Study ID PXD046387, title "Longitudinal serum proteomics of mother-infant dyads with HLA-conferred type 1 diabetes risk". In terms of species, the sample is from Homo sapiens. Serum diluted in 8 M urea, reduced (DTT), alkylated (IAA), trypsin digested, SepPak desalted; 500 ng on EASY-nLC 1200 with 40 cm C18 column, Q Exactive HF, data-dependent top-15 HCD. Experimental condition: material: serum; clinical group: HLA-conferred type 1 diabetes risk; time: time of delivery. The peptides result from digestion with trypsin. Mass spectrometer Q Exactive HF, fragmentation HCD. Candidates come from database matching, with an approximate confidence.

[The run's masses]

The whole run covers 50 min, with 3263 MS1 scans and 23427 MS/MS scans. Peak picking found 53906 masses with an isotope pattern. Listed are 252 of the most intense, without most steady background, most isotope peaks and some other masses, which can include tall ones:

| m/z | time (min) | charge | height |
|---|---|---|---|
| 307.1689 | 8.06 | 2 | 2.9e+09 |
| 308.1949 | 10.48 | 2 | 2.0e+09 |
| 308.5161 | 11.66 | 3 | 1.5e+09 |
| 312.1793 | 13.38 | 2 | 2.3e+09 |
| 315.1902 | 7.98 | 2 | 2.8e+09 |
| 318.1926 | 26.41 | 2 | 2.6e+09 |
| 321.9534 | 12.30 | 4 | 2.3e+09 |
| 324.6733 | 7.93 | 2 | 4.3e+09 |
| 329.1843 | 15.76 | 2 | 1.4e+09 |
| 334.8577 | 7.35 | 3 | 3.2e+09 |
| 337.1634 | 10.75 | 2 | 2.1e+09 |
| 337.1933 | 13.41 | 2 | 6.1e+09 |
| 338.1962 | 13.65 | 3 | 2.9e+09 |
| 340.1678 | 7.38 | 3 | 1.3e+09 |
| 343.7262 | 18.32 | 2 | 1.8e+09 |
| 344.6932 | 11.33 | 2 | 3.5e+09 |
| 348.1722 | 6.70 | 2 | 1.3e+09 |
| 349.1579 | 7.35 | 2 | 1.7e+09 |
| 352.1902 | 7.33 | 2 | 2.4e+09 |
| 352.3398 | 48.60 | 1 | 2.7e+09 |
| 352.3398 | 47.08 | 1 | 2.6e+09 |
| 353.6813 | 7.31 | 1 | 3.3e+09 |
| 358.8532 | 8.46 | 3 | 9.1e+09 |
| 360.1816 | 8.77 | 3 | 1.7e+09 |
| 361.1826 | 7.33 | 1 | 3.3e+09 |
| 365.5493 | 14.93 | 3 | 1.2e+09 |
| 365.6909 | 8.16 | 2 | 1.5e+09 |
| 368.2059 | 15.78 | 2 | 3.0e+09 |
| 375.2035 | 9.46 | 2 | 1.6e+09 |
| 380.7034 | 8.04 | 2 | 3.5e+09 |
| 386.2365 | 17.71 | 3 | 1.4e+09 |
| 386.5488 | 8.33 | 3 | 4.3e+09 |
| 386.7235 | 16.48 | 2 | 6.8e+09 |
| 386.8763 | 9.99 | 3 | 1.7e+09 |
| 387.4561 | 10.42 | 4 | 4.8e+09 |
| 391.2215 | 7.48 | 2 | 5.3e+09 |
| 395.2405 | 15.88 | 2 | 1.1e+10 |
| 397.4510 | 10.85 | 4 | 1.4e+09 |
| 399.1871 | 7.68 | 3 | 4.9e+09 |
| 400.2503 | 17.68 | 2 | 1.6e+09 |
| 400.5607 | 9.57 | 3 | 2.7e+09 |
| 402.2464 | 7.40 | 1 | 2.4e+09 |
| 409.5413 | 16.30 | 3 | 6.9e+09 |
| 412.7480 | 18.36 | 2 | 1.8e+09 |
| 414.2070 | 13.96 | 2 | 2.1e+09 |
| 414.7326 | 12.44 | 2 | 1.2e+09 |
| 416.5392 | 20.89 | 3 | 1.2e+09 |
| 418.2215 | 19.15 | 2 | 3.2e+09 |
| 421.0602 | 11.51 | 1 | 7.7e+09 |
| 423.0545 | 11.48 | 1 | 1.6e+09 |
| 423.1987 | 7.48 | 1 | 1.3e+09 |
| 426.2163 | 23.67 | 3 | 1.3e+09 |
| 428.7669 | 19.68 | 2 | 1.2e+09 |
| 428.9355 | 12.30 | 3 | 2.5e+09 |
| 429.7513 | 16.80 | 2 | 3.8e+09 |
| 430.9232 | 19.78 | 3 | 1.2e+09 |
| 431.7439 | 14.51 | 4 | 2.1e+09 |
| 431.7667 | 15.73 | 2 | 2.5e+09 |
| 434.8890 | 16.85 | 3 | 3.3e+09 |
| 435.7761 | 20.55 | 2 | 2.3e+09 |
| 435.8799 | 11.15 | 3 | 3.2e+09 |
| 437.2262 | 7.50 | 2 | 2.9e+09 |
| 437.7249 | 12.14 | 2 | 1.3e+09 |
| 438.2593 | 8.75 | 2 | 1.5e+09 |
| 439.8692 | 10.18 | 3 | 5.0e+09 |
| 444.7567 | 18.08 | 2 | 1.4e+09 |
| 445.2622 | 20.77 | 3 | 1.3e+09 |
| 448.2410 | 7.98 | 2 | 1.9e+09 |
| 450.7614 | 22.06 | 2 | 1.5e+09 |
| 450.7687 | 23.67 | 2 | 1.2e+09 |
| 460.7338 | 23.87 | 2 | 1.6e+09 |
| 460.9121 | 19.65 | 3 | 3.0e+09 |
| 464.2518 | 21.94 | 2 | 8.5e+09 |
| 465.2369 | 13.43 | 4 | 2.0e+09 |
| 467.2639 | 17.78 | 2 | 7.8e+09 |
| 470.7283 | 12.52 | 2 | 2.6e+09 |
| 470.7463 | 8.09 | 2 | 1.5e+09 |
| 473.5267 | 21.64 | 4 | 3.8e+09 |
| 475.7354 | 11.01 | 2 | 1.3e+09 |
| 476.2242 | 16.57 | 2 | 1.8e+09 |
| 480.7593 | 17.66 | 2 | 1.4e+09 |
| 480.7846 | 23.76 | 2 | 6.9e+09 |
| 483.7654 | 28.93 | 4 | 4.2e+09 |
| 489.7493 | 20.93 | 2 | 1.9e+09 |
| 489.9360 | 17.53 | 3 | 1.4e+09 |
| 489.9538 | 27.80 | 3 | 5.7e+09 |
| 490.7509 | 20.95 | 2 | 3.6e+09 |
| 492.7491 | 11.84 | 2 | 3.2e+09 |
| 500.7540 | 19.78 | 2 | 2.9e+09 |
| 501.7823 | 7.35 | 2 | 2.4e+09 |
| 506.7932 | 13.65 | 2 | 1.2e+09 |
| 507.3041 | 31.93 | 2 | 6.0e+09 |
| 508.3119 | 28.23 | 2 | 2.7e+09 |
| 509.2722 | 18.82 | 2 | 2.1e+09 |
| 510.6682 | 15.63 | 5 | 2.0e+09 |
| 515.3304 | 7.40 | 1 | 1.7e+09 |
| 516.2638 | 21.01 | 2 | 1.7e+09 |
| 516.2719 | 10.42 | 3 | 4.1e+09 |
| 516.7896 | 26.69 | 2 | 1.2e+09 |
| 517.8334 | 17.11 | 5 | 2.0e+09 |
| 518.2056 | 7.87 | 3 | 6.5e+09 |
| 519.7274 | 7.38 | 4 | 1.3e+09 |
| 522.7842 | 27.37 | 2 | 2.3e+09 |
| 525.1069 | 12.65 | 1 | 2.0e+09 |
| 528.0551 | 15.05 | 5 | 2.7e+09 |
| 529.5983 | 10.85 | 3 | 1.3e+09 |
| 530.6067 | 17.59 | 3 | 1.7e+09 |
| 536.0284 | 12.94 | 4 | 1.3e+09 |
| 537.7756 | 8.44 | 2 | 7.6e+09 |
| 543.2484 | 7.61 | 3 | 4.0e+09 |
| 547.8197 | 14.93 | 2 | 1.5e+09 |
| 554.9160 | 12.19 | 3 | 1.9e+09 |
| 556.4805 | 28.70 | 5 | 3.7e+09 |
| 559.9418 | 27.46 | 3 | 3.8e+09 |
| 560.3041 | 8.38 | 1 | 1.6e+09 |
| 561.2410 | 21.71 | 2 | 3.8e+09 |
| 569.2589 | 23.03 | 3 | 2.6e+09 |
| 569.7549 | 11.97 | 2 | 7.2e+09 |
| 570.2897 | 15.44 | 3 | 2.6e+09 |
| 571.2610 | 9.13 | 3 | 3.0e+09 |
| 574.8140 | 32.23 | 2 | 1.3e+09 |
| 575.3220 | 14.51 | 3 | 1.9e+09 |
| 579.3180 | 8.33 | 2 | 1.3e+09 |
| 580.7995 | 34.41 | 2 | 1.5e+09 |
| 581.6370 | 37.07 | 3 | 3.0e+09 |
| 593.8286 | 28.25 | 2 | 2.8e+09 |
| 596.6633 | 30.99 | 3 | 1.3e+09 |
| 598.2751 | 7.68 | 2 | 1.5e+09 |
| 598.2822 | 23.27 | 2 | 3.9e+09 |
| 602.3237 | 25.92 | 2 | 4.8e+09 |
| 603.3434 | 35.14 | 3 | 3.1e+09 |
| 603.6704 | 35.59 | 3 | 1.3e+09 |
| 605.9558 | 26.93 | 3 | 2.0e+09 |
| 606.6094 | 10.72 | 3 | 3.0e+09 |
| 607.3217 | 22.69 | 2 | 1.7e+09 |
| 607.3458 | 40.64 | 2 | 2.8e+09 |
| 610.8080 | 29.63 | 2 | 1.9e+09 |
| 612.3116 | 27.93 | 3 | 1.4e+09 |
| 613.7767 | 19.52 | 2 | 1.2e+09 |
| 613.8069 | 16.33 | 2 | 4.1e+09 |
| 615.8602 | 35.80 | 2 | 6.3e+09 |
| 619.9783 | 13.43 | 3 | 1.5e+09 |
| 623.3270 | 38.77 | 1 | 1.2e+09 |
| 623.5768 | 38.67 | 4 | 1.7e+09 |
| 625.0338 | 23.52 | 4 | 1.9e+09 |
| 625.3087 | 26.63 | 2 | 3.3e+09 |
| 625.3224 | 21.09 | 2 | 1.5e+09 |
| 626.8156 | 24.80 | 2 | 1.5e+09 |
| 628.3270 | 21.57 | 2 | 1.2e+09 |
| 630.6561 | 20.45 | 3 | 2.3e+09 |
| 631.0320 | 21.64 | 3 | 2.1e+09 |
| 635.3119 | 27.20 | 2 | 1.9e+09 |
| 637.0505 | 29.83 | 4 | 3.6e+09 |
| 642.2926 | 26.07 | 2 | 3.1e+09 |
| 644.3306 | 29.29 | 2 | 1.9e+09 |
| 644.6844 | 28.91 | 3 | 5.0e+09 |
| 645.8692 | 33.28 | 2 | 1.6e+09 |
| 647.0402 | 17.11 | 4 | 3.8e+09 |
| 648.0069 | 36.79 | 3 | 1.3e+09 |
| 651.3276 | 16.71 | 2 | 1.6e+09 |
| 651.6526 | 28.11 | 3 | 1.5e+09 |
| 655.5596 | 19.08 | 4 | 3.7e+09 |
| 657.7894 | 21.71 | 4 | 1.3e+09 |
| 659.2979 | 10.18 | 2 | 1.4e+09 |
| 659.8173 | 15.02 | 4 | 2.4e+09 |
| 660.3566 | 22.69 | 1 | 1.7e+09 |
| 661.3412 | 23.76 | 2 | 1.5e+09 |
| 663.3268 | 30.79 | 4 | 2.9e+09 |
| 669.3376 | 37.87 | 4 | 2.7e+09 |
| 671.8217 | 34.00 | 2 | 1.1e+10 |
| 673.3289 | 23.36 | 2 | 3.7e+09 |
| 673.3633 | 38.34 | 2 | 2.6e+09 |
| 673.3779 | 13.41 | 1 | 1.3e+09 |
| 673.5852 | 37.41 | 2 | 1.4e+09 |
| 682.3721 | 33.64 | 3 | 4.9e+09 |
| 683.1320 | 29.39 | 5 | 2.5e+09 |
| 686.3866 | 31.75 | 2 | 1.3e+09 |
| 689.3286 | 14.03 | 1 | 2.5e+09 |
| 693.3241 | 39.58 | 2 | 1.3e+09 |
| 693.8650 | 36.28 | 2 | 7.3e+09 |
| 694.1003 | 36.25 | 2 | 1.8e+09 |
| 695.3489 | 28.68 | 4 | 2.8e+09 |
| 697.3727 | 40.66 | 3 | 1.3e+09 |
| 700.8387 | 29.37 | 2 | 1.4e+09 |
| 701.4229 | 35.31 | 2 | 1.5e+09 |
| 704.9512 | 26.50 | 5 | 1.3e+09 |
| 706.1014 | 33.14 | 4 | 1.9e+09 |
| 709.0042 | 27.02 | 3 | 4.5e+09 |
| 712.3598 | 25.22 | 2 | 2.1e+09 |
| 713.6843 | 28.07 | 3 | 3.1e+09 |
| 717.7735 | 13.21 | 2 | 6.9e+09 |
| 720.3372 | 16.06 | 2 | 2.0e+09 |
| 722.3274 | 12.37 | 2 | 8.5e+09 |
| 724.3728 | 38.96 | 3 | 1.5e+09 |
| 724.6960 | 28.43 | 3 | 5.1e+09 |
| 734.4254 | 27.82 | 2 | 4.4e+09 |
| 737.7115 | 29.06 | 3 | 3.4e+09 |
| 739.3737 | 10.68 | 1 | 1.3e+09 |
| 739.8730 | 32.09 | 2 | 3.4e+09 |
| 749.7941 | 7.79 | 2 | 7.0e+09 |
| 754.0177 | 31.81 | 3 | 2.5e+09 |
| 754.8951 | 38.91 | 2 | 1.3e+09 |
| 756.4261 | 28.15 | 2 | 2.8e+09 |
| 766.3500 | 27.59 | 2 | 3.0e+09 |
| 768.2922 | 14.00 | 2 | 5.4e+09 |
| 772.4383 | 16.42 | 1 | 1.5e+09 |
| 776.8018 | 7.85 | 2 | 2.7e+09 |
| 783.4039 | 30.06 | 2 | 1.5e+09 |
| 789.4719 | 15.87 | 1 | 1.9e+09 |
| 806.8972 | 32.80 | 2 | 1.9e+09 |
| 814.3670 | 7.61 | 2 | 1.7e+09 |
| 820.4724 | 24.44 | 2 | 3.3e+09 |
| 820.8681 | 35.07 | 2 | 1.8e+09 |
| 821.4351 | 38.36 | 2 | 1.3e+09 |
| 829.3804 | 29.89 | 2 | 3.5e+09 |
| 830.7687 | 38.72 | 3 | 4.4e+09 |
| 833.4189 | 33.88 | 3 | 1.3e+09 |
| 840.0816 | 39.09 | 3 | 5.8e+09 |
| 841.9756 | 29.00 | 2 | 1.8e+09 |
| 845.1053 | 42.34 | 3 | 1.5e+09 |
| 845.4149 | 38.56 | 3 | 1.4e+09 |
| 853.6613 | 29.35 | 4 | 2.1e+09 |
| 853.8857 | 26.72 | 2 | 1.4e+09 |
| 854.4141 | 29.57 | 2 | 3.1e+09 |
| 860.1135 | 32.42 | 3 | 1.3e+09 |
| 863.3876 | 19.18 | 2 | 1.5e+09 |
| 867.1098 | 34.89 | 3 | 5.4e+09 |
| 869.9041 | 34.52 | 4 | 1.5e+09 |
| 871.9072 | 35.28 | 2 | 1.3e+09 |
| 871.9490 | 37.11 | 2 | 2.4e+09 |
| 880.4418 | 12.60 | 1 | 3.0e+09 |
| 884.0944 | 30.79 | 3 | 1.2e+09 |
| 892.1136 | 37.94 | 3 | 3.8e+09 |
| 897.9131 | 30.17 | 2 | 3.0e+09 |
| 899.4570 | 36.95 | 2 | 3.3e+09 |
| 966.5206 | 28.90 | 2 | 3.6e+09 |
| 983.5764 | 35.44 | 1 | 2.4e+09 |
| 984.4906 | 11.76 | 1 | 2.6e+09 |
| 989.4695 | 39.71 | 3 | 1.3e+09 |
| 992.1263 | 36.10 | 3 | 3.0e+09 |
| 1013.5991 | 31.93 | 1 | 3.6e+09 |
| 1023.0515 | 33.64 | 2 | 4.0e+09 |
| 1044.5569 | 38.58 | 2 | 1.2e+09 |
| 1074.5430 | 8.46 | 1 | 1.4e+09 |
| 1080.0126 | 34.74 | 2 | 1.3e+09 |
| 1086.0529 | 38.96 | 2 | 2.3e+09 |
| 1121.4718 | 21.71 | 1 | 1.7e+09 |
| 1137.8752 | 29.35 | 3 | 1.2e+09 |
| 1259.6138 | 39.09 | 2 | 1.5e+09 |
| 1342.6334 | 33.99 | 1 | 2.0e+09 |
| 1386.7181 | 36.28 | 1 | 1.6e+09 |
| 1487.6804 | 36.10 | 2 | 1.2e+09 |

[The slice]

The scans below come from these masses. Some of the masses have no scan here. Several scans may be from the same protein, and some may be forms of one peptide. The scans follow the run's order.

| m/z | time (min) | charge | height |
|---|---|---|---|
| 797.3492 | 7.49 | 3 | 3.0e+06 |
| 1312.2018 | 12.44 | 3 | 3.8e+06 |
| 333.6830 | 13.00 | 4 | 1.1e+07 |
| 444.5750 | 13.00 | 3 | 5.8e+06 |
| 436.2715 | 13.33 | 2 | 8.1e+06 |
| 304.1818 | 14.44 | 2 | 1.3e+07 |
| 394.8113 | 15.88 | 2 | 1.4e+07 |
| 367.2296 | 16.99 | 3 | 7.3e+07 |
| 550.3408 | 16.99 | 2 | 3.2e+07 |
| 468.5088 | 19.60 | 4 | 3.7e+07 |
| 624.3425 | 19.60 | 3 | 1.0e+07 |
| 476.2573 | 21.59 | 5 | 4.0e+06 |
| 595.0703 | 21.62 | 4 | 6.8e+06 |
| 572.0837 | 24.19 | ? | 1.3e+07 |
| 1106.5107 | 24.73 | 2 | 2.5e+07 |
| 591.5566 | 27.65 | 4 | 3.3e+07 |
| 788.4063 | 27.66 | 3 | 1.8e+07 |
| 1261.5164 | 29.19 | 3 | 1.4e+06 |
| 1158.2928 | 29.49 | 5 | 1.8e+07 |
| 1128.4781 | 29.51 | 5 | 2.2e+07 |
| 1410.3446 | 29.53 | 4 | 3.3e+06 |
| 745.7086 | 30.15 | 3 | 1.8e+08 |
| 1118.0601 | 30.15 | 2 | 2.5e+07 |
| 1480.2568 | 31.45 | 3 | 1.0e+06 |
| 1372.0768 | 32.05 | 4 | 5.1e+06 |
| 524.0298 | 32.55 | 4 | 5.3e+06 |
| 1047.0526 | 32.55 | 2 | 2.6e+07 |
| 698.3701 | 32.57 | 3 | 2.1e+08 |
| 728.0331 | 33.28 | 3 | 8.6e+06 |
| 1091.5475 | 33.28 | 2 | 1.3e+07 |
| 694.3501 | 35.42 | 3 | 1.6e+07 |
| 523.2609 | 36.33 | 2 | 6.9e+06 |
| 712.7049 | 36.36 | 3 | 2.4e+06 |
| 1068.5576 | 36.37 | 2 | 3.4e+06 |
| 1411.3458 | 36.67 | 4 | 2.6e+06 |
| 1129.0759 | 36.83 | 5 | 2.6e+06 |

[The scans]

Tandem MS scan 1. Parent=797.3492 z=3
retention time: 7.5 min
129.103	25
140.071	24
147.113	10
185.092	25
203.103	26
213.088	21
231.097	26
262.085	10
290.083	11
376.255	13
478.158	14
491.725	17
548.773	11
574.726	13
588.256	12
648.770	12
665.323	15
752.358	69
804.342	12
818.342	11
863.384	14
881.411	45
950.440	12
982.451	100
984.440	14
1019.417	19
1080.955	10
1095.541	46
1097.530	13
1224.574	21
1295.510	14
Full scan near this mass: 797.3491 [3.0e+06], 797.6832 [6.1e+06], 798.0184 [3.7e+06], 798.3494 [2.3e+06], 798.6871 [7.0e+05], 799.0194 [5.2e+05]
Fragment matches:
- y(1) +K, 147.113
- y(3) +TK, 376.255
- y(5) +C[+57.0215]E, 665.323
- y(6) +S, 752.358
- y(7) +E, 881.411
- y(8) +T, 982.451
- y(8)(2+), 491.725
- y(9) +L, 1095.541
- y(10) +E, 1224.574
- b(2) +ET, 231.097
- b(11), 1295.510
- y(1)-H2O, 129.103
- y(7)-H2O, 863.384
- b(2)-H2O, 213.088
- b(7)-H2O, 818.342
- b(9)-H2O, 1019.417
- b(10)-H2O(2+), 574.726
- a(2), 203.103
- int TC[+57.0215], 262.085
- int C[+57.0215]E, 290.083
- int TESC[+57.0215], 478.158
Rank 1: ETTC[+57.0215]SKESNEELTESC[+57.0215]ETKK (prob. 90%)
Protein: Kininogen-1 (KNG1, P01042)

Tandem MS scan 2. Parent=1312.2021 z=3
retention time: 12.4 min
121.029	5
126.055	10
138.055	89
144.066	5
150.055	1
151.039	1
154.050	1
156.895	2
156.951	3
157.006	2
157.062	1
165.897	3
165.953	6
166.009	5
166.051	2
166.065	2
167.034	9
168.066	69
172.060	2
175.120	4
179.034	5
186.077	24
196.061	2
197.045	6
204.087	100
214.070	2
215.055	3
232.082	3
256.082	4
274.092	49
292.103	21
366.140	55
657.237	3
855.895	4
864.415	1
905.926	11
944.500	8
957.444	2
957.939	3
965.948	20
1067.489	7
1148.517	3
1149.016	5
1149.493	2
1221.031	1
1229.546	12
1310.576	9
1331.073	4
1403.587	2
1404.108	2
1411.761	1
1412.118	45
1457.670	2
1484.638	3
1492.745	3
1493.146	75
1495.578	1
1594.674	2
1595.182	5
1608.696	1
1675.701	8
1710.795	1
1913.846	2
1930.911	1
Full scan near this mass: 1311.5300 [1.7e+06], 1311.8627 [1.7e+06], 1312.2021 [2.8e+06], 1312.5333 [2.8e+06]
Fragment matches:
- y(1) +R, 175.120
- y(8), 944.500
- y(12), 1457.670
- ox HexNAc fragment, 138.055
- ox HexNAc fragment, 144.066
- ox HexNAc-2H2O, 168.066
- ox HexNAc-H2O, 186.077
- ox HexNAc, 204.087
- ox NeuAc-H2O, 274.092
- ox NeuAc, 292.103
- ox HexHexNAc, 366.140
- ox HexHexNAcNeuAc, 657.237
- Y0(2+), 864.415
- Y1(2+), 965.948
- Y2(2+), 1067.489
- Y3(2+), 1148.517
- Y4(2+), 1229.546
- Y5(2+), 1310.576
- Y1, 1930.911
- Y3(2+) M+1, 1149.016
Rank 1: RN[+2204.7724]HSC[+57.0215]EPC[+57.0215]QTLAVR isolated at M+2 (prob. 90%)
Protein: Coagulation factor XII (F12, P00748)

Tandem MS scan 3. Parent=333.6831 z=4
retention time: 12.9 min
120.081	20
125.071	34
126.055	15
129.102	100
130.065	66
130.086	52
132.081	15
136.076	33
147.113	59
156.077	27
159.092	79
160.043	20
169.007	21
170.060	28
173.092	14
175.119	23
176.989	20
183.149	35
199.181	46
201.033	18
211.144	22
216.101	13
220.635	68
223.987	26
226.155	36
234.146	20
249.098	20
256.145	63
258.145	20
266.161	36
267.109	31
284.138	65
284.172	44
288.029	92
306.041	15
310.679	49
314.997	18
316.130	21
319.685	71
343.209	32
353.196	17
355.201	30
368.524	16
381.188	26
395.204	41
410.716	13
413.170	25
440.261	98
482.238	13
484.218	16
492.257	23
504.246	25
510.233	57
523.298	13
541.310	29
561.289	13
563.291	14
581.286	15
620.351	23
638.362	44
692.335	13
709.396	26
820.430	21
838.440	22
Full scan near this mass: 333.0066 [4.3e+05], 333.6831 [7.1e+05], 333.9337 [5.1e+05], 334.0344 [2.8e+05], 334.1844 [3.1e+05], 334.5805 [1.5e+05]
Fragment matches:
- y(1) +K, 147.113
- y(2) +H, 284.172
- y(4) +KE, 541.310
- y(5) +P, 638.362
- y(5)(2+), 319.685
- y(6) +A, 709.396
- y(6)(2+), 355.201
- y(7) +E, 838.440
- y(9)(2+) +PW, 561.289
- b(2) +IP, 211.144
- y(1)-H2O, 129.102
- y(1)-NH3, 130.086
- y(2)-H2O, 266.161
- y(3)-H2O, 395.204
- y(4)-H2O, 523.298
- y(5)-H2O, 620.351
- y(5)-H2O(2+), 310.679
- y(7)-H2O, 820.430
- y(7)-H2O(2+), 410.716
- y(8)-NH3(2+), 504.246
- a(2), 183.149
- int PWEA, 484.218
- int PKEH, 492.257
- int PPWE, 510.233
- imm W, 159.092
Rank 1: IPPWEAPKEHK (prob. 99%)
Protein: Coagulation factor XII (F12, P00748)

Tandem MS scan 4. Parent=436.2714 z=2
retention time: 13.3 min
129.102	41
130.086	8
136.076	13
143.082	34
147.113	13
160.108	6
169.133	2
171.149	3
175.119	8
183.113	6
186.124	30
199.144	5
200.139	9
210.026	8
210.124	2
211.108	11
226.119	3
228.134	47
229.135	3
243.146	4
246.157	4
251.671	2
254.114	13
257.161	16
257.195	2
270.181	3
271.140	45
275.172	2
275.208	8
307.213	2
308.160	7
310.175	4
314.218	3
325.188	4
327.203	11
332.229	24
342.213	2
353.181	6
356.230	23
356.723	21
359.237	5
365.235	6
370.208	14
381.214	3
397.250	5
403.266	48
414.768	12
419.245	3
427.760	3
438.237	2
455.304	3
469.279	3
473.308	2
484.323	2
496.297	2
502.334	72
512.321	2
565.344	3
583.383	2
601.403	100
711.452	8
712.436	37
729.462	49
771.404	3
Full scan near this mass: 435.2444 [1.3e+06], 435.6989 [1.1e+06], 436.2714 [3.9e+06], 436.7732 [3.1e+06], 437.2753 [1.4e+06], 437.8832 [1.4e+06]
Fragment matches:
- y(1) +K, 147.113
- y(2) +K, 275.208
- y(3) +G, 332.229
- y(4) +A, 403.266
- y(5) +V, 502.334
- y(5)(2+), 251.671
- y(6) +V, 601.403
- y(7) +Q, 729.462
- y(7)(2+), 365.235
- b(1) +[+43.0058]-V, 143.082
- b(2) +Q, 271.140
- b(3) +V, 370.208
- b(4) +V, 469.279
- y(1)-H2O, 129.102
- y(1)-NH3, 130.086
- y(2)-H2O, 257.195
- y(3)-H2O, 314.218
- y(7)-NH3, 712.436
- y(7)-NH3(2+), 356.723
- b(2)-NH3, 254.114
- b(3)-NH3, 353.181
- a(2), 243.146
- a(3), 342.213
- parent-NH3(2+), 427.760
- int VV-CO, 171.149
- int GK, 186.124
- int VV, 199.144
- int QV-CO, 200.139
- int QV, 228.134
- int AGK, 257.161
- int VVA, 270.181
- int QVV, 327.203
- int VAGK, 356.230
- int QV M+1, 229.135
Rank 1: [+43.0058]-VQVVAGKK (prob. 80%); or none of these (prob. 20%)
Protein: Kininogen-1 (KNG1, P01042), if the peptide is right

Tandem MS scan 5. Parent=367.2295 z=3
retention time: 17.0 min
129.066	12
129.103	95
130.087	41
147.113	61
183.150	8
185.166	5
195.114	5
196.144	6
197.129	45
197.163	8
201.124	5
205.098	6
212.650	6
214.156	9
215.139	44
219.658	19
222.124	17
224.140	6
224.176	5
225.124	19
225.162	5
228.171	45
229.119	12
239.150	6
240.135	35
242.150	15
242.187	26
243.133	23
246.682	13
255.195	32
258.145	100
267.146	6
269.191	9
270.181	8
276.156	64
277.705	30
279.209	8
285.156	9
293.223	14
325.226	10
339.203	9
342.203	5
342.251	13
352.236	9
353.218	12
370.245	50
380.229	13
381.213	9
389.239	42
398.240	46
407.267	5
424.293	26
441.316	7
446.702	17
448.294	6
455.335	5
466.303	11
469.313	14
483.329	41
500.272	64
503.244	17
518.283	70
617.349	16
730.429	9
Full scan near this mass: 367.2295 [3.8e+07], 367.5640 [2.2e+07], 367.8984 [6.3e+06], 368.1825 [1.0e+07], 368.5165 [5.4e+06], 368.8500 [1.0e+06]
Fragment matches:
- y(1) +K, 147.113
- y(2) +E, 276.156
- y(3) +L, 389.239
- b(2) +KV, 228.171
- b(4) +LQ, 469.313
- y(1)-H2O, 129.103
- y(1)-NH3, 130.087
- y(2)-H2O, 258.145
- a(4), 441.316
Rank 1: KVLQEILEK (prob. 85%); or KVLQIELEK (prob. 15%)
Protein: YEATS domain-containing protein 2 (YEATS2, Q9ULM3)

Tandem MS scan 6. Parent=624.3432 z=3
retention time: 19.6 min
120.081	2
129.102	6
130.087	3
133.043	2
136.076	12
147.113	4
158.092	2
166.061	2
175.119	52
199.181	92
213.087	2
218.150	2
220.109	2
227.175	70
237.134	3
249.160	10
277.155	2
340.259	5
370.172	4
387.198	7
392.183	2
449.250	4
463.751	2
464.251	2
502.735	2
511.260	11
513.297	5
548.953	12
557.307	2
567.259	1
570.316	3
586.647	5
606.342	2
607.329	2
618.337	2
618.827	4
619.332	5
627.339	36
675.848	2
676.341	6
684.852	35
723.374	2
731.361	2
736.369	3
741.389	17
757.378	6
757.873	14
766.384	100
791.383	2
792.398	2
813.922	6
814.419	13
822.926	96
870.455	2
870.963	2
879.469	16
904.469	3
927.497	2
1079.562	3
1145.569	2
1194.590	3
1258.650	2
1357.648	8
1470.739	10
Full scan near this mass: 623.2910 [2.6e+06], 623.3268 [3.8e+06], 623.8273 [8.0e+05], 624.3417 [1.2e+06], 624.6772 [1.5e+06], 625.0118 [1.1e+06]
Fragment matches:
- y(1) +R, 175.119
- y(3) +PD, 387.198
- y(5) +GI, 557.307
- y(7) +PS, 741.389
- y(8)(2+) +R, 449.250
- y(9)(2+) +K, 513.297
- y(10)(2+) +N, 570.316
- y(11)(2+) +N, 627.339
- y(12)(2+) +D, 684.852
- y(13)(2+) +Y, 766.384
- y(13)(3+), 511.260
- y(14)(2+) +I, 822.926
- y(14)(3+), 548.953
- y(15)(2+) +L, 879.469
- y(15)(3+), 586.647
- b(2) +LL, 227.175
- b(3) +I, 340.259
- y(1)-NH3, 158.092
- y(3)-NH3, 370.172
- y(7)-H2O, 723.374
- y(11)-NH3(2+), 618.827
- y(12)-H2O(2+), 675.848
- y(12)-NH3(2+), 676.341
- y(13)-H2O(2+), 757.378
- y(13)-NH3(2+), 757.873
- y(14)-H2O(2+), 813.922
- y(14)-NH3(2+), 814.419
- y(15)-H2O(2+), 870.455
- y(15)-NH3(2+), 870.963
- a(2), 199.181
- parent-H2O(3+), 618.337
- int PD, 213.087
- int IY-CO, 249.160
- int IY, 277.155
- int IYD, 392.183
- imm Y, 136.076
- y(11)-NH3(2+) M+1, 619.332
Rank 1: LLIYDNNKRPSGIPDR (prob. 99%)
Protein: Immunoglobulin lambda variable 1-51 (IGLV1-51, P01701)

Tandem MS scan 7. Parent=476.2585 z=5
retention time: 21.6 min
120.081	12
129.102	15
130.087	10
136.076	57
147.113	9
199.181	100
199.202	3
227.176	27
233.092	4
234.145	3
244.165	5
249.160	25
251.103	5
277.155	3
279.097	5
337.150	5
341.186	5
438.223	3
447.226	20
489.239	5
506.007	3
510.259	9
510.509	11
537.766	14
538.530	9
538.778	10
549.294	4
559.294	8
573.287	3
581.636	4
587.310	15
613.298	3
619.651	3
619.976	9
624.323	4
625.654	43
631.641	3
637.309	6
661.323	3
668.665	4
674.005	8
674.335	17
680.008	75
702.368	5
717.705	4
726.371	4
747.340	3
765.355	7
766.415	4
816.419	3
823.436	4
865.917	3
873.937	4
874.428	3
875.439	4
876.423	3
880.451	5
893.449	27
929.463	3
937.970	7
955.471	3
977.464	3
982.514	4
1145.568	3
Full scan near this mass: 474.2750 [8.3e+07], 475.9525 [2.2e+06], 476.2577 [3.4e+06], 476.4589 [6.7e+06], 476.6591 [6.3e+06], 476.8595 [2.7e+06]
Against scan 6, this peptide measures about 506.25 Da heavier. The peaks in common include that scan's b(2). Moved by the same mass, divided by the ion's charge: scan 6's y(3) to 893.449 (y(8) here), y(8)(2+) to 702.368 (y(13)(2+) here), y(9)(2+) to 766.415 (y(14)(2+) here), y(10)(2+) to 823.436 (y(15)(2+) here), y(11)(2+) to 880.451 (y(16)(2+) here).
Fragment matches:
- y(1) +K, 147.113
- y(2) +S, 234.145
- y(6)(2+), 341.186
- y(8) +PD, 893.449
- y(8)(2+), 447.226
- y(12)(2+), 624.323
- y(13)(2+) +R, 702.368
- y(14)(2+) +K, 766.415
- y(15)(2+) +N, 823.436
- y(15)(3+), 549.294
- y(16)(2+) +N, 880.451
- y(16)(3+), 587.310
- y(17)(2+) +D, 937.970
- y(17)(3+), 625.654
- y(18)(3+) +Y, 680.008
- y(19)(3+) +I, 717.705
- b(2) +LL, 227.176
- y(1)-H2O, 129.102
- y(1)-NH3, 130.087
- y(8)-H2O, 875.439
- y(8)-NH3, 876.423
- y(8)-H2O(2+), 438.223
- y(17)-NH3(2+), 929.463
- a(2), 199.181
- int IY-CO, 249.160
- int YD-CO, 251.103
- int IY, 277.155
- int YD, 279.097
- imm F, 120.081
- imm Y, 136.076
Rank 1: LLIYDNNKRPSGIPDRFSGSK (prob. 99%)
Protein: Immunoglobulin lambda variable 1-51 (IGLV1-51, P01701)

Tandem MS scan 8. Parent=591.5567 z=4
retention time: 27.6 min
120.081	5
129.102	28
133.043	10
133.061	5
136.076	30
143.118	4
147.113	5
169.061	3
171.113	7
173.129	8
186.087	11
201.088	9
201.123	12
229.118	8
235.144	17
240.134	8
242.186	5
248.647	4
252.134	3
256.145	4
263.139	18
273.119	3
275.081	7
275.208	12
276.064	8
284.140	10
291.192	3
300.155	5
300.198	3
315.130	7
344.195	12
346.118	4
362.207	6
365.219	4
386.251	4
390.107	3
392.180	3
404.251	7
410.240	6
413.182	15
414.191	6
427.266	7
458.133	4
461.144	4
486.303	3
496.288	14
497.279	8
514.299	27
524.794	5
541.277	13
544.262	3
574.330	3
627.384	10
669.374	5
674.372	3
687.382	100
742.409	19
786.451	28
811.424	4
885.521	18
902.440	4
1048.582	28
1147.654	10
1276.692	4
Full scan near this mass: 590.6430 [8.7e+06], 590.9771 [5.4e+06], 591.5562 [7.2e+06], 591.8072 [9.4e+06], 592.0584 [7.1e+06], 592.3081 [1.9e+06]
Fragment matches:
- y(1) +K, 147.113
- y(2) +K, 275.208
- y(3) +E, 404.251
- y(5) +PW, 687.382
- y(5)(2+), 344.195
- y(6) +V, 786.451
- y(7) +V, 885.521
- y(8) +Y, 1048.582
- y(8)(2+), 524.794
- y(9) +V, 1147.654
- y(9)(2+), 574.330
- y(10) +E, 1276.692
- y(11)(2+) +A, 674.372
- y(13)(3+) +C[+57.0215]N, 541.277
- b(2) +KL, 242.186
- b(4) +GQ, 427.266
- b(5) +S, 514.299
- b(6) +L, 627.384
- b(7) +D, 742.409
- b(8) +C[+57.0215], 902.440
- b(10)(2+) +NA, 544.262
- y(1)-H2O, 129.102
- y(5)-H2O, 669.374
- b(4)-NH3, 410.240
- b(5)-H2O, 496.288
- b(5)-H2O(2+), 248.647
- a(5), 486.303
- int LG-CO, 143.118
- int LG, 171.113
- int SL-CO, 173.129
- int GQ, 186.087
- int AE, 201.088
- int SL, 201.123
- int LD, 229.118
- int VY-CO, 235.144
- int PW-CO, 256.145
- int VY, 263.139
- int GQS, 273.119
- int C[+57.0215]N, 275.081
- int DC[+57.0215], 276.064
- int PW, 284.140
- int AEV, 300.155
- int NAE, 315.130
- int C[+57.0215]NA, 346.118
- int VYV, 362.207
- int DC[+57.0215]N, 390.107
- int EVY, 392.180
- int PWE, 413.182
- int DC[+57.0215]NA, 461.144
- imm C(cam), 133.043
- imm Y, 136.076
Rank 1: KLGQSLDC[+57.0215]NAEVYVVPWEKK (prob. 99%)
Protein: Kininogen-1 (KNG1, P01042)

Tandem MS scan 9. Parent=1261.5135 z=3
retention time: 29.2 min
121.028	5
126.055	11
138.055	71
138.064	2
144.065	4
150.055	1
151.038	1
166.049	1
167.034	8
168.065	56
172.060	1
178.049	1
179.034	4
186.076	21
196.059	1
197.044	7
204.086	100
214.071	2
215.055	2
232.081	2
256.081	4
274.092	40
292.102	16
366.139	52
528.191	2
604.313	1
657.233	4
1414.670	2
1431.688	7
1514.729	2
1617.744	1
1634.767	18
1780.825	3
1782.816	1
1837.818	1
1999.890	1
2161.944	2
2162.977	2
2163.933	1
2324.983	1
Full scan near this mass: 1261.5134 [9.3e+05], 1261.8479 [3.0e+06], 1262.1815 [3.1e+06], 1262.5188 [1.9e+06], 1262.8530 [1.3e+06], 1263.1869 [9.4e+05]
Fragment matches: none
Rank 1: no reliable match

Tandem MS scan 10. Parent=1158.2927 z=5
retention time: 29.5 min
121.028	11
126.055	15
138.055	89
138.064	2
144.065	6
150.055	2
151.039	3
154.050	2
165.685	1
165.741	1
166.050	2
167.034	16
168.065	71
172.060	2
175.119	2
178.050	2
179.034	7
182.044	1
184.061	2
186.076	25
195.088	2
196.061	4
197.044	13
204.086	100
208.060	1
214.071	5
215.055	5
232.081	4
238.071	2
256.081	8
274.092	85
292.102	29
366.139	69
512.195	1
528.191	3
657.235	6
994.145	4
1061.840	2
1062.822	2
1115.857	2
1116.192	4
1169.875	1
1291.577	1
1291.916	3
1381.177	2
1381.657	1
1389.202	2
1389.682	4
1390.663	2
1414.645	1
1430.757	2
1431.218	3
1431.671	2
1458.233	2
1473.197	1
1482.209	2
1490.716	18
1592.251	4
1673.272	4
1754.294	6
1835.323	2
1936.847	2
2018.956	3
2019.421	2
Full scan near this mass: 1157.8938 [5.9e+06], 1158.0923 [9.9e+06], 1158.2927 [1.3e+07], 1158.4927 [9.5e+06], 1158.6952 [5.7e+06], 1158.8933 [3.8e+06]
Fragment matches: none
Rank 1: unknown

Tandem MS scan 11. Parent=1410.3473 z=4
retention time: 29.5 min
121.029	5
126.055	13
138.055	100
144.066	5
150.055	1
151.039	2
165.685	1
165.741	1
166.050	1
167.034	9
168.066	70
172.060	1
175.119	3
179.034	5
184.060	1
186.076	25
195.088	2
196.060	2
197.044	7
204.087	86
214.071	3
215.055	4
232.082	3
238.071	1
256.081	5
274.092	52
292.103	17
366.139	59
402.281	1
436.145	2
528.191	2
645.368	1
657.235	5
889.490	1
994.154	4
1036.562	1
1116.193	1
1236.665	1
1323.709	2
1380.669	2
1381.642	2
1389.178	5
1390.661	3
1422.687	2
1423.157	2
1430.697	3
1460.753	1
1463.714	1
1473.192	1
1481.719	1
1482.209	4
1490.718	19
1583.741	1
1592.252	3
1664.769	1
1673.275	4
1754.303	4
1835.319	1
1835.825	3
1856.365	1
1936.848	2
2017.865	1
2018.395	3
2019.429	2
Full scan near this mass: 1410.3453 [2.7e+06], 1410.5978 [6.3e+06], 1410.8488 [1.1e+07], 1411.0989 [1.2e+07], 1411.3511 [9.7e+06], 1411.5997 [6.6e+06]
Fragment matches:
- y(1) +R, 175.119
- y(3) +VK, 402.281
- y(5) +NE, 645.368
- y(7) +ML, 889.490
- y(8) +F, 1036.562
- y(10) +SL, 1236.665
- y(11) +S, 1323.709
- y(12) +H, 1460.753
- b(2) +HG, 195.088
- ox HexNAc fragment, 138.055
- ox HexNAc fragment, 144.066
- ox HexNAc-2H2O, 168.066
- ox HexNAc-H2O, 186.076
- ox HexNAc, 204.087
- ox NeuAc-H2O, 274.092
- ox NeuAc, 292.103
- ox HexHexNAc, 366.139
- ox Hex2HexNAc, 528.191
- ox HexHexNAcNeuAc, 657.235
- Y1(3+), 994.154
- Y0(2+), 1389.178
- Y1(2+), 1490.718
- Y2(2+), 1592.252
- Y3(2+), 1673.275
- Y4(2+), 1754.303
Rank 1: HGIQYFNN[+2861.0001]NTQHSSLFMLNEVKR (prob. 90%)
Protein: Kininogen-1 (KNG1, P01042)

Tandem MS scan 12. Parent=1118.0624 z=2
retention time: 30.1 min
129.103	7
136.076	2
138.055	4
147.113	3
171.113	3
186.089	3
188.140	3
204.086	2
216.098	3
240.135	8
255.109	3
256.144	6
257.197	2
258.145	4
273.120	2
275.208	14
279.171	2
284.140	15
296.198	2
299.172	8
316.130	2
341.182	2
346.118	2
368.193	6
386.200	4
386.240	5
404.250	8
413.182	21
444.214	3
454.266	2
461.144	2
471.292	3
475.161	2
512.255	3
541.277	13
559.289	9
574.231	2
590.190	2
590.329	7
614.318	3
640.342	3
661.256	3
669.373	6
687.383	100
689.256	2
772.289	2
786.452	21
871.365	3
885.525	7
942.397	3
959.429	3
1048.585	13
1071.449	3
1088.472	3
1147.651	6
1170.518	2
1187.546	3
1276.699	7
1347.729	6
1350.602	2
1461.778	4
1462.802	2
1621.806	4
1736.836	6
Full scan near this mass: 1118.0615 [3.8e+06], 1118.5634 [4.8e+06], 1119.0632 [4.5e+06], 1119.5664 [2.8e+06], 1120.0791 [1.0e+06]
Compared with scan 8, the neutral mass is about 128.09 Da lighter. Shared peaks include that scan's y(2), y(3), y(5), y(6), y(7), y(8), y(9) and y(10). Moved by the same mass: that scan's b(4) to 299.172 (b(3) here), b(7) to 614.318 (b(6) here).
Fragment matches:
- y(1) +K, 147.113
- y(2) +K, 275.208
- y(3) +E, 404.250
- y(4) +W, 590.329
- y(5) +P, 687.383
- y(6) +V, 786.452
- y(7) +V, 885.525
- y(8) +Y, 1048.585
- y(9) +V, 1147.651
- y(10) +E, 1276.699
- y(11) +A, 1347.729
- y(12) +N, 1461.778
- y(13) +C[+57.0215], 1621.806
- y(14) +D, 1736.836
- b(2) +LG, 171.113
- b(3) +Q, 299.172
- b(4) +S, 386.200
- b(6) +LD, 614.318
- b(9) +C[+57.0215]NA, 959.429
- b(10) +E, 1088.472
- b(11) +V, 1187.546
- b(12) +Y, 1350.602
- y(1)-H2O, 129.103
- y(2)-H2O, 257.197
- y(3)-H2O, 386.240
- y(5)-H2O, 669.373
- b(4)-H2O, 368.193
- b(8)-NH3, 871.365
- b(9)-NH3, 942.397
- b(10)-NH3, 1071.449
- b(11)-NH3, 1170.518
- int GQ, 186.089
- int QS, 216.098
- int EK-H2O, 240.135
- int GQS-H2O, 255.109
- int PW-CO, 256.144
- int EK, 258.145
- int GQS, 273.120
- int PW, 284.140
- int VVP, 296.198
- int WE, 316.130
- int C[+57.0215]NA, 346.118
- int PWE, 413.182
- int DC[+57.0215]NA, 461.144
- int C[+57.0215]NAE, 475.161
- int VPWE, 512.255
- int PWEK, 541.277
- imm Y, 136.076
Rank 1: LGQSLDC[+57.0215]NAEVYVVPWEKK (prob. 99%)
Protein: Kininogen-1 (KNG1, P01042)

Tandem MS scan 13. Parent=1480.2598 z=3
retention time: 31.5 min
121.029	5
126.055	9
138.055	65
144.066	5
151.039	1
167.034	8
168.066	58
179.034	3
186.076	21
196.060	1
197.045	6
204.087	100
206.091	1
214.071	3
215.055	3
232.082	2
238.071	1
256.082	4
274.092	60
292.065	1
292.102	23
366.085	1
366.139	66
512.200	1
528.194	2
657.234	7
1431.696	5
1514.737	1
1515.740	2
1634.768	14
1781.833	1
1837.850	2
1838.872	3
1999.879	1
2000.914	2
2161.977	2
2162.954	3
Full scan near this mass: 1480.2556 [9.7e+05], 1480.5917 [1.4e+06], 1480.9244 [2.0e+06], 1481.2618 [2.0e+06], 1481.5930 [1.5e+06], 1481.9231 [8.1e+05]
Fragment matches: none
Rank 1: none found

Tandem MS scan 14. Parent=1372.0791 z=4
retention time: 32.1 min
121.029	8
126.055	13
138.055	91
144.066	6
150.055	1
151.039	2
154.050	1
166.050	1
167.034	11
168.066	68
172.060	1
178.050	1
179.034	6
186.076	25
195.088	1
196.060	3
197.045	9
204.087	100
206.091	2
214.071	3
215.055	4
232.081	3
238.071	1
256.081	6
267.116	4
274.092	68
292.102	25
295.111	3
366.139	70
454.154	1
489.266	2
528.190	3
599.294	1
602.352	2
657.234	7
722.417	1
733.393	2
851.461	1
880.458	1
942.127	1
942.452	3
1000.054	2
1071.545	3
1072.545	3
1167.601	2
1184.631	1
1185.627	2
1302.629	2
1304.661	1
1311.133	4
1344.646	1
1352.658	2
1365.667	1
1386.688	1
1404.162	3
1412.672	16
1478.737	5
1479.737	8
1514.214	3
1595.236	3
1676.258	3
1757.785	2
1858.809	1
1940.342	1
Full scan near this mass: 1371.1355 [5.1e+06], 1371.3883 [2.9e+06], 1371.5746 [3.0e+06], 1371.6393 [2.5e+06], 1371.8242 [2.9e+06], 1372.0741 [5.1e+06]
Fragment matches:
- y(4), 489.266
- y(5) +L, 602.352
- y(6) +M, 733.393
- y(7) +F, 880.458
- y(10) +SSL, 1167.601
- y(11) +H, 1304.661
- b(2) +HG, 195.088
- b(5) +IQY, 599.294
- ox HexNAc fragment, 138.055
- ox HexNAc fragment, 144.066
- ox HexNAc-2H2O, 168.066
- ox HexNAc-H2O, 186.076
- ox HexNAc, 204.087
- ox HexHexNAc, 366.139
- ox Hex2HexNAc, 528.190
- Y1(3+), 942.127
- Y0(2+), 1311.133
- Y1(2+), 1412.672
- Y2(2+), 1514.214
- Y3(2+), 1595.236
- Y4(2+), 1676.258
Rank 1: HGIQYFNNNTQHSSLFMLNEVK plus an N-glycan near 2864 Da; its composition is open (prob. 90%)
Protein: Kininogen-1 (KNG1, P01042)

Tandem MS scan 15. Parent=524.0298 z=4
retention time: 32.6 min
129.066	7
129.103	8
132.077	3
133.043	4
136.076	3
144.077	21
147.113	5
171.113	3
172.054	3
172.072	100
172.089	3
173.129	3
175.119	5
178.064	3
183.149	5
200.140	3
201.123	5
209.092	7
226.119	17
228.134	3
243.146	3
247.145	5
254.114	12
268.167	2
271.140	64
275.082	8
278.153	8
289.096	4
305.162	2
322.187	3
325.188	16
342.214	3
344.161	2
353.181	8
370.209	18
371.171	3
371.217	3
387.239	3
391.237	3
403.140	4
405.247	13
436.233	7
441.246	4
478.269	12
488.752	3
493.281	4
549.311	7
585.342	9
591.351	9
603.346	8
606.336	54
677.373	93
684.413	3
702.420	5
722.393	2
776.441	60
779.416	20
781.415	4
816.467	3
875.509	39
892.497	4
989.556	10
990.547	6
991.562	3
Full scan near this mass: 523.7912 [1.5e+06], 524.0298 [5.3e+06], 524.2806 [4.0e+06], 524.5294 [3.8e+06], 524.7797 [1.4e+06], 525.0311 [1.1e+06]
Fragment matches:
- y(1) +K, 147.113
- y(2) +M, 278.153
- y(3) +L, 391.237
- y(4) +S, 478.269
- y(5) +I, 591.351
- y(6) +M, 722.393
- y(7) +G, 779.416
- y(8) +L, 892.497
- y(9) +P, 989.556
- b(3) +KIY, 405.247
- b(5) +PT, 603.346
- b(6) +V, 702.420
- b(7) +N, 816.467
- b(8)(2+) +C[+57.0215], 488.752
- y(1)-H2O, 129.103
- y(6)-NH3(2+), 353.181
- b(3)-H2O, 387.239
- b(4)-NH3(2+), 243.146
- b(5)-H2O, 585.342
- b(6)-H2O, 684.413
- imm C(cam), 133.043
- imm Y, 136.076
Rank 1: KIYPTVNC[+57.0215]QPLGMISLMK (prob. 99%)
Protein: Kininogen-1 (KNG1, P01042)

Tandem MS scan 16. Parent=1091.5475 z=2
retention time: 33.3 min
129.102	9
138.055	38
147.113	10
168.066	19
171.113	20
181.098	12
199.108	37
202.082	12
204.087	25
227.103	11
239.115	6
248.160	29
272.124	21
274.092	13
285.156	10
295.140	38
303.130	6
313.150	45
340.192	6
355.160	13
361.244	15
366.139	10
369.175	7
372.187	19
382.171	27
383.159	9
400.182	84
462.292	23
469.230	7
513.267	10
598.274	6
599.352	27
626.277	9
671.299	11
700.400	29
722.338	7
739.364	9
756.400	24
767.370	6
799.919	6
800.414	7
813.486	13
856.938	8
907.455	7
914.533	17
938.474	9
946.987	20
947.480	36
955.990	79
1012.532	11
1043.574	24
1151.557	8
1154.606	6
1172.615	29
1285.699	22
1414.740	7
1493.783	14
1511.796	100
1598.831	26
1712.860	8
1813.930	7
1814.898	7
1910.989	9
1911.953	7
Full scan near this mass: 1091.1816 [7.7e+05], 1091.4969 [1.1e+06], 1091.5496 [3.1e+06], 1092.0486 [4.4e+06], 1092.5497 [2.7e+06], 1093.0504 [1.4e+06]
Fragment matches:
- y(1) +K, 147.113
- y(2) +T, 248.160
- y(3) +I, 361.244
- y(4) +T, 462.292
- y(5) +H, 599.352
- y(6) +T, 700.400
- y(7) +L, 813.486
- y(8) +T, 914.533
- y(9) +E, 1043.574
- y(10) +E, 1172.615
- y(11) +L, 1285.699
- y(12) +E, 1414.740
- y(13) +P, 1511.796
- y(13)(2+), 756.400
- y(14) +S, 1598.831
- y(14)(2+), 799.919
- y(15) +N, 1712.860
- y(15)(2+), 856.938
- y(16) +T, 1813.930
- y(16)(2+), 907.455
- y(17)(2+) +P, 955.990
- y(18)(2+) +I, 1012.532
- b(2) +[+43.0058]-DI, 272.124
- b(3) +P, 369.175
- b(6) +TNS, 671.299
- y(1)-H2O, 129.102
- y(10)-H2O, 1154.606
- y(13)-H2O, 1493.783
- y(17)-H2O(2+), 946.987
- y(17)-NH3(2+), 947.480
- int PT-CO, 171.113
- int PT-H2O, 181.098
- int PT, 199.108
- int NS, 202.082
- int PE, 227.103
- int TH, 239.115
- int PTN-H2O, 295.140
- int TNS, 303.130
- int PTN, 313.150
- int PTNS, 400.182
- int PELE, 469.230
- int PELEE, 598.274
- int PTNSPE, 626.277
- y(14)(2+) M+1, 800.414
Rank 1: [+43.0058]-DIPTNSPELEETLTHTITK (prob. 85%); or none of these (prob. 15%)
Protein: Kininogen-1 (KNG1, P01042)

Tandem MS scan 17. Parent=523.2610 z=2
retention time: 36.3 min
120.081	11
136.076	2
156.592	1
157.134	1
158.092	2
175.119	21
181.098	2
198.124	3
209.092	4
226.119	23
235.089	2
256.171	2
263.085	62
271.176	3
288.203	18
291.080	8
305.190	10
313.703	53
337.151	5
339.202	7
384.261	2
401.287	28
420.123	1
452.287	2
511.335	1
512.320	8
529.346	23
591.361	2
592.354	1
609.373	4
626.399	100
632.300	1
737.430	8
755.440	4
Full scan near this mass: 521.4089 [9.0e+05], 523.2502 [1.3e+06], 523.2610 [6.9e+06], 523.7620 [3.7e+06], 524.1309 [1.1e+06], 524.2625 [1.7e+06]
Fragment matches:
- y(1) +R, 175.119
- y(2) +L, 288.203
- y(3) +L, 401.287
- y(4) +Q, 529.346
- y(5) +P, 626.399
- y(5)(2+), 313.703
- y(6) +E, 755.440
- b(2) +C[+39.9949]F, 291.080
- b(3) +E, 420.123
- y(1)-NH3, 158.092
- y(2)-NH3, 271.176
- y(3)-NH3, 384.261
- y(4)-H2O, 511.335
- y(4)-NH3, 512.320
- y(5)-NH3, 609.373
- y(5)-NH3(2+), 305.190
- y(6)-H2O, 737.430
- a(2), 263.085
- int PQ-CO, 198.124
- int PQ, 226.119
- int PQL, 339.202
- int PQLL, 452.287
- imm F, 120.081
Rank 1: C[+39.9949]FEPQLLR (prob. 75%); or none of these (prob. 25%)
Protein: Coagulation factor XII (F12, P00748), if the peptide is right

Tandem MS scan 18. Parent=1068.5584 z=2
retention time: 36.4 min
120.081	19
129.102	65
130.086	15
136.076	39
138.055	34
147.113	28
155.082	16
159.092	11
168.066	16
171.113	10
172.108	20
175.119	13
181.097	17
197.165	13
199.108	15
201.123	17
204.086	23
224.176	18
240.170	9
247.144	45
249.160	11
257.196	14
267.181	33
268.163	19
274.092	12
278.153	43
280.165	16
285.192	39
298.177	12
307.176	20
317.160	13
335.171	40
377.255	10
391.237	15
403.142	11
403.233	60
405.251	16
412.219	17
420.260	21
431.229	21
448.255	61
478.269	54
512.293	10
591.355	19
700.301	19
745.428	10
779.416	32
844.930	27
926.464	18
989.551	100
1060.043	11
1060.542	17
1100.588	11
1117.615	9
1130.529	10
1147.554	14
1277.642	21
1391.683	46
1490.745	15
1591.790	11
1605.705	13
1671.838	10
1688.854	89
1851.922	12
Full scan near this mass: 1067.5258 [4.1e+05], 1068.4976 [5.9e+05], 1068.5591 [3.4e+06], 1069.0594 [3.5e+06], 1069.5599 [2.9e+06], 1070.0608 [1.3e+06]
Against scan 15, the neutral mass is about 43.01 Da heavier. The peaks in common include that scan's y(1), y(2), y(3), y(4), y(5), y(7) and y(9). Shifted by that mass: that scan's b(3) to 448.255, b(6) to 745.428.
Fragment matches:
- y(1) +K, 147.113
- y(2) +M, 278.153
- y(3) +L, 391.237
- y(4) +S, 478.269
- y(5) +I, 591.355
- y(7) +GM, 779.416
- y(9) +PL, 989.551
- y(10) +Q, 1117.615
- y(11) +C[+57.0215], 1277.642
- y(12) +N, 1391.683
- y(13) +V, 1490.745
- y(14) +T, 1591.790
- y(15) +P, 1688.854
- y(15)(2+), 844.930
- y(16) +Y, 1851.922
- y(16)(2+), 926.464
- b(1) +[+43.0058]-K, 172.108
- b(2) +I, 285.192
- b(3) +Y, 448.255
- b(6) +PTV, 745.428
- b(9) +NC[+57.0215]Q, 1147.554
- y(1)-H2O, 129.102
- y(1)-NH3, 130.086
- y(10)-NH3, 1100.588
- y(15)-NH3, 1671.838
- b(2)-H2O, 267.181
- b(2)-NH3, 268.163
- b(3)-NH3, 431.229
- b(9)-NH3, 1130.529
- a(2), 257.196
- a(3), 420.260
- parent-NH3(2+), 1060.043
- int LG, 171.113
- int PT-H2O, 181.097
- int PT, 199.108
- int TV, 201.123
- int PTV-H2O, 280.165
- int PTV, 298.177
- int NC[+57.0215]Q, 403.142
- int PTVN, 412.219
- int PLGMI, 512.293
- imm Y, 136.076
- parent-NH3(2+) M+1, 1060.542
Rank 1: [+43.0058]-KIYPTVNC[+57.0215]QPLGMISLMK (prob. 85%); or none of these (prob. 15%)
Protein: Kininogen-1 (KNG1, P01042)

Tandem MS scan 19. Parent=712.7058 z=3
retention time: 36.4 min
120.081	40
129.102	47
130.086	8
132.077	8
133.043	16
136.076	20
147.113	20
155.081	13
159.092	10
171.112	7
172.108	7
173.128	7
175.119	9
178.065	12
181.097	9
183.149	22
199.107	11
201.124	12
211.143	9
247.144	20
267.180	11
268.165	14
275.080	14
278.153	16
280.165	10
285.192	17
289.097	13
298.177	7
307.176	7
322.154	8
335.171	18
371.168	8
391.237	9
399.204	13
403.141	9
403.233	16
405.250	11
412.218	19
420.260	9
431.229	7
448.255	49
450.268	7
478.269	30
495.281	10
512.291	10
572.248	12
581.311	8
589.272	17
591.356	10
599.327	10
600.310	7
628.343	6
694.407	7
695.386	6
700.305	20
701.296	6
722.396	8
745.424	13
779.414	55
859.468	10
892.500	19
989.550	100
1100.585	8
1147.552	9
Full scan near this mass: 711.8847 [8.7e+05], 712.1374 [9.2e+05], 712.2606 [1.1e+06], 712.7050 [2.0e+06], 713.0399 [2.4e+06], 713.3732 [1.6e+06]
The same neutral mass as scan 18, in a different charge state and at about the same time. Shared peaks include scan 18's b(9), y(1), y(2), y(3), y(4), y(5), y(7) and y(9).
Fragment matches:
- y(1) +K, 147.113
- y(2) +M, 278.153
- y(3) +L, 391.237
- y(4) +S, 478.269
- y(5) +I, 591.356
- y(6) +M, 722.396
- y(7) +G, 779.414
- y(8) +L, 892.500
- y(9) +P, 989.550
- y(9)(2+), 495.281
- b(1) +[+43.0058]-K, 172.108
- b(2) +I, 285.192
- b(3) +Y, 448.255
- b(6) +PTV, 745.424
- b(7) +N, 859.468
- b(9) +C[+57.0215]Q, 1147.552
- y(1)-H2O, 129.102
- y(1)-NH3, 130.086
- y(10)-NH3, 1100.585
- b(2)-H2O, 267.180
- b(2)-NH3, 268.165
- b(3)-NH3, 431.229
- b(5)-H2O, 628.343
- a(3), 420.260
- int LG, 171.112
- int TV-CO, 173.128
- int PT-H2O, 181.097
- int PL-CO, 183.149
- int PT, 199.107
- int TV, 201.124
- int PL, 211.143
- int NC[+57.0215], 275.080
- int PTV-H2O, 280.165
- int C[+57.0215]Q, 289.097
- int PTV, 298.177
- int PLGM, 399.204
- int NC[+57.0215]Q, 403.141
- int PTVN, 412.218
- int PLGMI, 512.291
- int PTVNC[+57.0215], 572.248
- int PTVNC[+57.0215]Q, 700.305
- imm C(cam), 133.043
- imm Y, 136.076
Rank 1: [+43.0058]-KIYPTVNC[+57.0215]QPLGMISLMK (prob. 90%)
Protein: Kininogen-1 (KNG1, P01042)

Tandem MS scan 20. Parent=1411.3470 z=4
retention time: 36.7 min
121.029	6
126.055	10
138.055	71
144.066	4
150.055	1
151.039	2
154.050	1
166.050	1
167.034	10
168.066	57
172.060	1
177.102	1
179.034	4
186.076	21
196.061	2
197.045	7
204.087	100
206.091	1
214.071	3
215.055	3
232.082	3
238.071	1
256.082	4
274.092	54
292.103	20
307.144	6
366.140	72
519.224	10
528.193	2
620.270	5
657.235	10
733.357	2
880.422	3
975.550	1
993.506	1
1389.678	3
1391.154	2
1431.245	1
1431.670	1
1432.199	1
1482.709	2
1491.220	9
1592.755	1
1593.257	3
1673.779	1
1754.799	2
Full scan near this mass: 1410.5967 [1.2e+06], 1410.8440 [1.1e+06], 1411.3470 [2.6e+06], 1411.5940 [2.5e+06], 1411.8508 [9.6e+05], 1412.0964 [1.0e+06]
Fragment matches:
- y(2) +C[+57.0215]K, 307.144
- y(4) +PD, 519.224
- y(5) +T, 620.270
- y(6) +L, 733.357
- y(7) +F, 880.422
- y(8) +L, 993.506
- ox HexNAc fragment, 138.055
- ox HexNAc fragment, 144.066
- ox HexNAc-2H2O, 168.066
- ox HexNAc-H2O, 186.076
- ox HexNAc, 204.087
- ox HexHexNAc, 366.140
- ox Hex2HexNAc, 528.193
- Y0(2+), 1389.678
- Y1(2+), 1491.220
- Y2(2+), 1592.755
- Y3(2+), 1673.779
- Y4(2+), 1754.799
- Y2(2+) M+1, 1593.257
Rank 1: ITYSIVQTNC[+57.0215]SKENFLFLTPDC[+57.0215]K, glycosylated (about 2864 Da of glycan, composition uncertain) (prob. 90%)
Protein: Kininogen-1 (KNG1, P01042)

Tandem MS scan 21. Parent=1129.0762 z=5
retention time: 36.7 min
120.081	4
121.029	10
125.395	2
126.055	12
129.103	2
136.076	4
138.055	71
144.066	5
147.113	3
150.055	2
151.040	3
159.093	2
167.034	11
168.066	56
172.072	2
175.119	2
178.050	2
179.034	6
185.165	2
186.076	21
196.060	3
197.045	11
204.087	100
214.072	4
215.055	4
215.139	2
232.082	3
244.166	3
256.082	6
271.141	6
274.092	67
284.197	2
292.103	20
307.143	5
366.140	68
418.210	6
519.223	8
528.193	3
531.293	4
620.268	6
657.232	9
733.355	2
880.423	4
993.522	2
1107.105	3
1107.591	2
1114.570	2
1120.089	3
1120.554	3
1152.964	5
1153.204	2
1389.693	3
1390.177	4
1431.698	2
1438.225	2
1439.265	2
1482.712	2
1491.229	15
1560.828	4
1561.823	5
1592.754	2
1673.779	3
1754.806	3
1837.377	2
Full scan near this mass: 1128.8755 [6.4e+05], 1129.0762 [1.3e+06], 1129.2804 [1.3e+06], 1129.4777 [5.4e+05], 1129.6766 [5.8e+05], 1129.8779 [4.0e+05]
Fragment matches:
- y(1) +K, 147.113
- y(2) +C[+57.0215], 307.143
- y(4) +PD, 519.223
- y(5) +T, 620.268
- y(6) +L, 733.355
- y(7) +F, 880.423
- b(2) +IT, 215.139
- y(1)-H2O, 129.103
- ox HexNAc fragment, 138.055
- ox HexNAc fragment, 144.066
- ox HexNAc-2H2O, 168.066
- ox HexNAc-H2O, 186.076
- ox HexNAc, 204.087
- ox NeuAc-H2O, 274.092
- ox NeuAc, 292.103
- ox HexHexNAc, 366.140
- ox Hex2HexNAc, 528.193
- ox HexHexNAcNeuAc, 657.232
- Y1(2+), 1491.229
- Y2(2+), 1592.754
- Y3(2+), 1673.779
- Y4(2+), 1754.806
- imm F, 120.081
- imm Y, 136.076
Rank 1: ITYSIVQTN[+2861.0001]C[+57.0215]SKENFLFLTPDC[+57.0215]K isolated at M+2 (prob. 90%)
Protein: Kininogen-1 (KNG1, P01042)

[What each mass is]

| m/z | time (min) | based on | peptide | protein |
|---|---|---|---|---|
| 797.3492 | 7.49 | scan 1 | ETTC[+57.0215]SKESNEELTESC[+57.0215]ETKK | KNG1 |
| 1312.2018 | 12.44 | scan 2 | RN[+2204.7724]HSC[+57.0215]EPC[+57.0215]QTLAVR isolated at M+2 | F12 |
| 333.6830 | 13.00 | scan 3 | IPPWEAPKEHK | F12 |
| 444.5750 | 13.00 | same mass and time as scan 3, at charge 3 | IPPWEAPKEHK | F12 |
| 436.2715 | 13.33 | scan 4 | [+43.0058]-VQVVAGKK (uncertain) | KNG1, if the peptide is right |
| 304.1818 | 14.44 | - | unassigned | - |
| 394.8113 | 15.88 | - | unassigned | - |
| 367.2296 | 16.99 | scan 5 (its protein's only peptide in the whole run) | KVLQEILEK | YEATS2 (rests on one peptide) |
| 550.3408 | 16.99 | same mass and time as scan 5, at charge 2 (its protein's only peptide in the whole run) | KVLQEILEK | YEATS2 (rests on one peptide) |
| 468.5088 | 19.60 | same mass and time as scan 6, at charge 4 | LLIYDNNKRPSGIPDR | IGLV1-51 |
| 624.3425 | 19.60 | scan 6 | LLIYDNNKRPSGIPDR | IGLV1-51 |
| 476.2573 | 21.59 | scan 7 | LLIYDNNKRPSGIPDRFSGSK | IGLV1-51 |
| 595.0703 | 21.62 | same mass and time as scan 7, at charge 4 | LLIYDNNKRPSGIPDRFSGSK | IGLV1-51 |
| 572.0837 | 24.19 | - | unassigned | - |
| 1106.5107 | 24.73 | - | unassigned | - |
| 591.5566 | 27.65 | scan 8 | KLGQSLDC[+57.0215]NAEVYVVPWEKK | KNG1 |
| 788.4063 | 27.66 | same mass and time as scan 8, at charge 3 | KLGQSLDC[+57.0215]NAEVYVVPWEKK | KNG1 |
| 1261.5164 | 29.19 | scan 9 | unassigned | - |
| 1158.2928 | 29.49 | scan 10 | unassigned | - |
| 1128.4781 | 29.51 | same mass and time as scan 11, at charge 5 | HGIQYFNN[+2861.0001]NTQHSSLFMLNEVKR | KNG1 |
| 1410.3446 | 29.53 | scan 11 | HGIQYFNN[+2861.0001]NTQHSSLFMLNEVKR | KNG1 |
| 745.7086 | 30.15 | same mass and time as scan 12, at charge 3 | LGQSLDC[+57.0215]NAEVYVVPWEKK | KNG1 |
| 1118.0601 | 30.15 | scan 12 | LGQSLDC[+57.0215]NAEVYVVPWEKK | KNG1 |
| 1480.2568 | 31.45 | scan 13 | unassigned | - |
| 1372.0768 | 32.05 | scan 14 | HGIQYFNNNTQHSSLFMLNEVK carrying about 2864 Da of N-glycan of unsettled composition | KNG1 |
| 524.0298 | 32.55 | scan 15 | KIYPTVNC[+57.0215]QPLGMISLMK | KNG1 |
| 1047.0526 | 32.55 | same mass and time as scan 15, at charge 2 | KIYPTVNC[+57.0215]QPLGMISLMK | KNG1 |
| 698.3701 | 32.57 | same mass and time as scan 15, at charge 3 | KIYPTVNC[+57.0215]QPLGMISLMK | KNG1 |
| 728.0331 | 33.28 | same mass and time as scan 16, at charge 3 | [+43.0058]-DIPTNSPELEETLTHTITK | KNG1 |
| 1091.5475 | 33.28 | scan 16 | [+43.0058]-DIPTNSPELEETLTHTITK | KNG1 |
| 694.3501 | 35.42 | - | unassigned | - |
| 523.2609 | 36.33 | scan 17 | C[+39.9949]FEPQLLR (uncertain) | F12, if the peptide is right |
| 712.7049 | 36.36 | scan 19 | [+43.0058]-KIYPTVNC[+57.0215]QPLGMISLMK | KNG1 |
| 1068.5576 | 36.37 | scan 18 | [+43.0058]-KIYPTVNC[+57.0215]QPLGMISLMK | KNG1 |
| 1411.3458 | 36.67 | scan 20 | ITYSIVQTNC[+57.0215]SKENFLFLTPDC[+57.0215]K, glycosylated (about 2864 Da of glycan, composition uncertain) | KNG1 |
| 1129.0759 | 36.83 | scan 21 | ITYSIVQTN[+2861.0001]C[+57.0215]SKENFLFLTPDC[+57.0215]K isolated at M+2 | KNG1 |

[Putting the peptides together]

- Scans 1, 8, 11, 12, 14, 15, 16, 18, 19, 20 and 21: 8 peptides of Kininogen-1 (KNG1, P01042). These scans cover residues 162-184, 197-219, 270-288 and 325-380 of its 644 residues. Scan 4 may belong here too.
- Scans 2 and 3: 2 peptides of Coagulation factor XII (F12, P00748). These scans cover residues 20-30 and 432-445 of its 615 residues. Scan 17 may belong here too.
- Scans 6 and 7: 2 peptides of Immunoglobulin lambda variable 1-51 (IGLV1-51, P01701). These scans cover residues 66-86 of its 117 residues.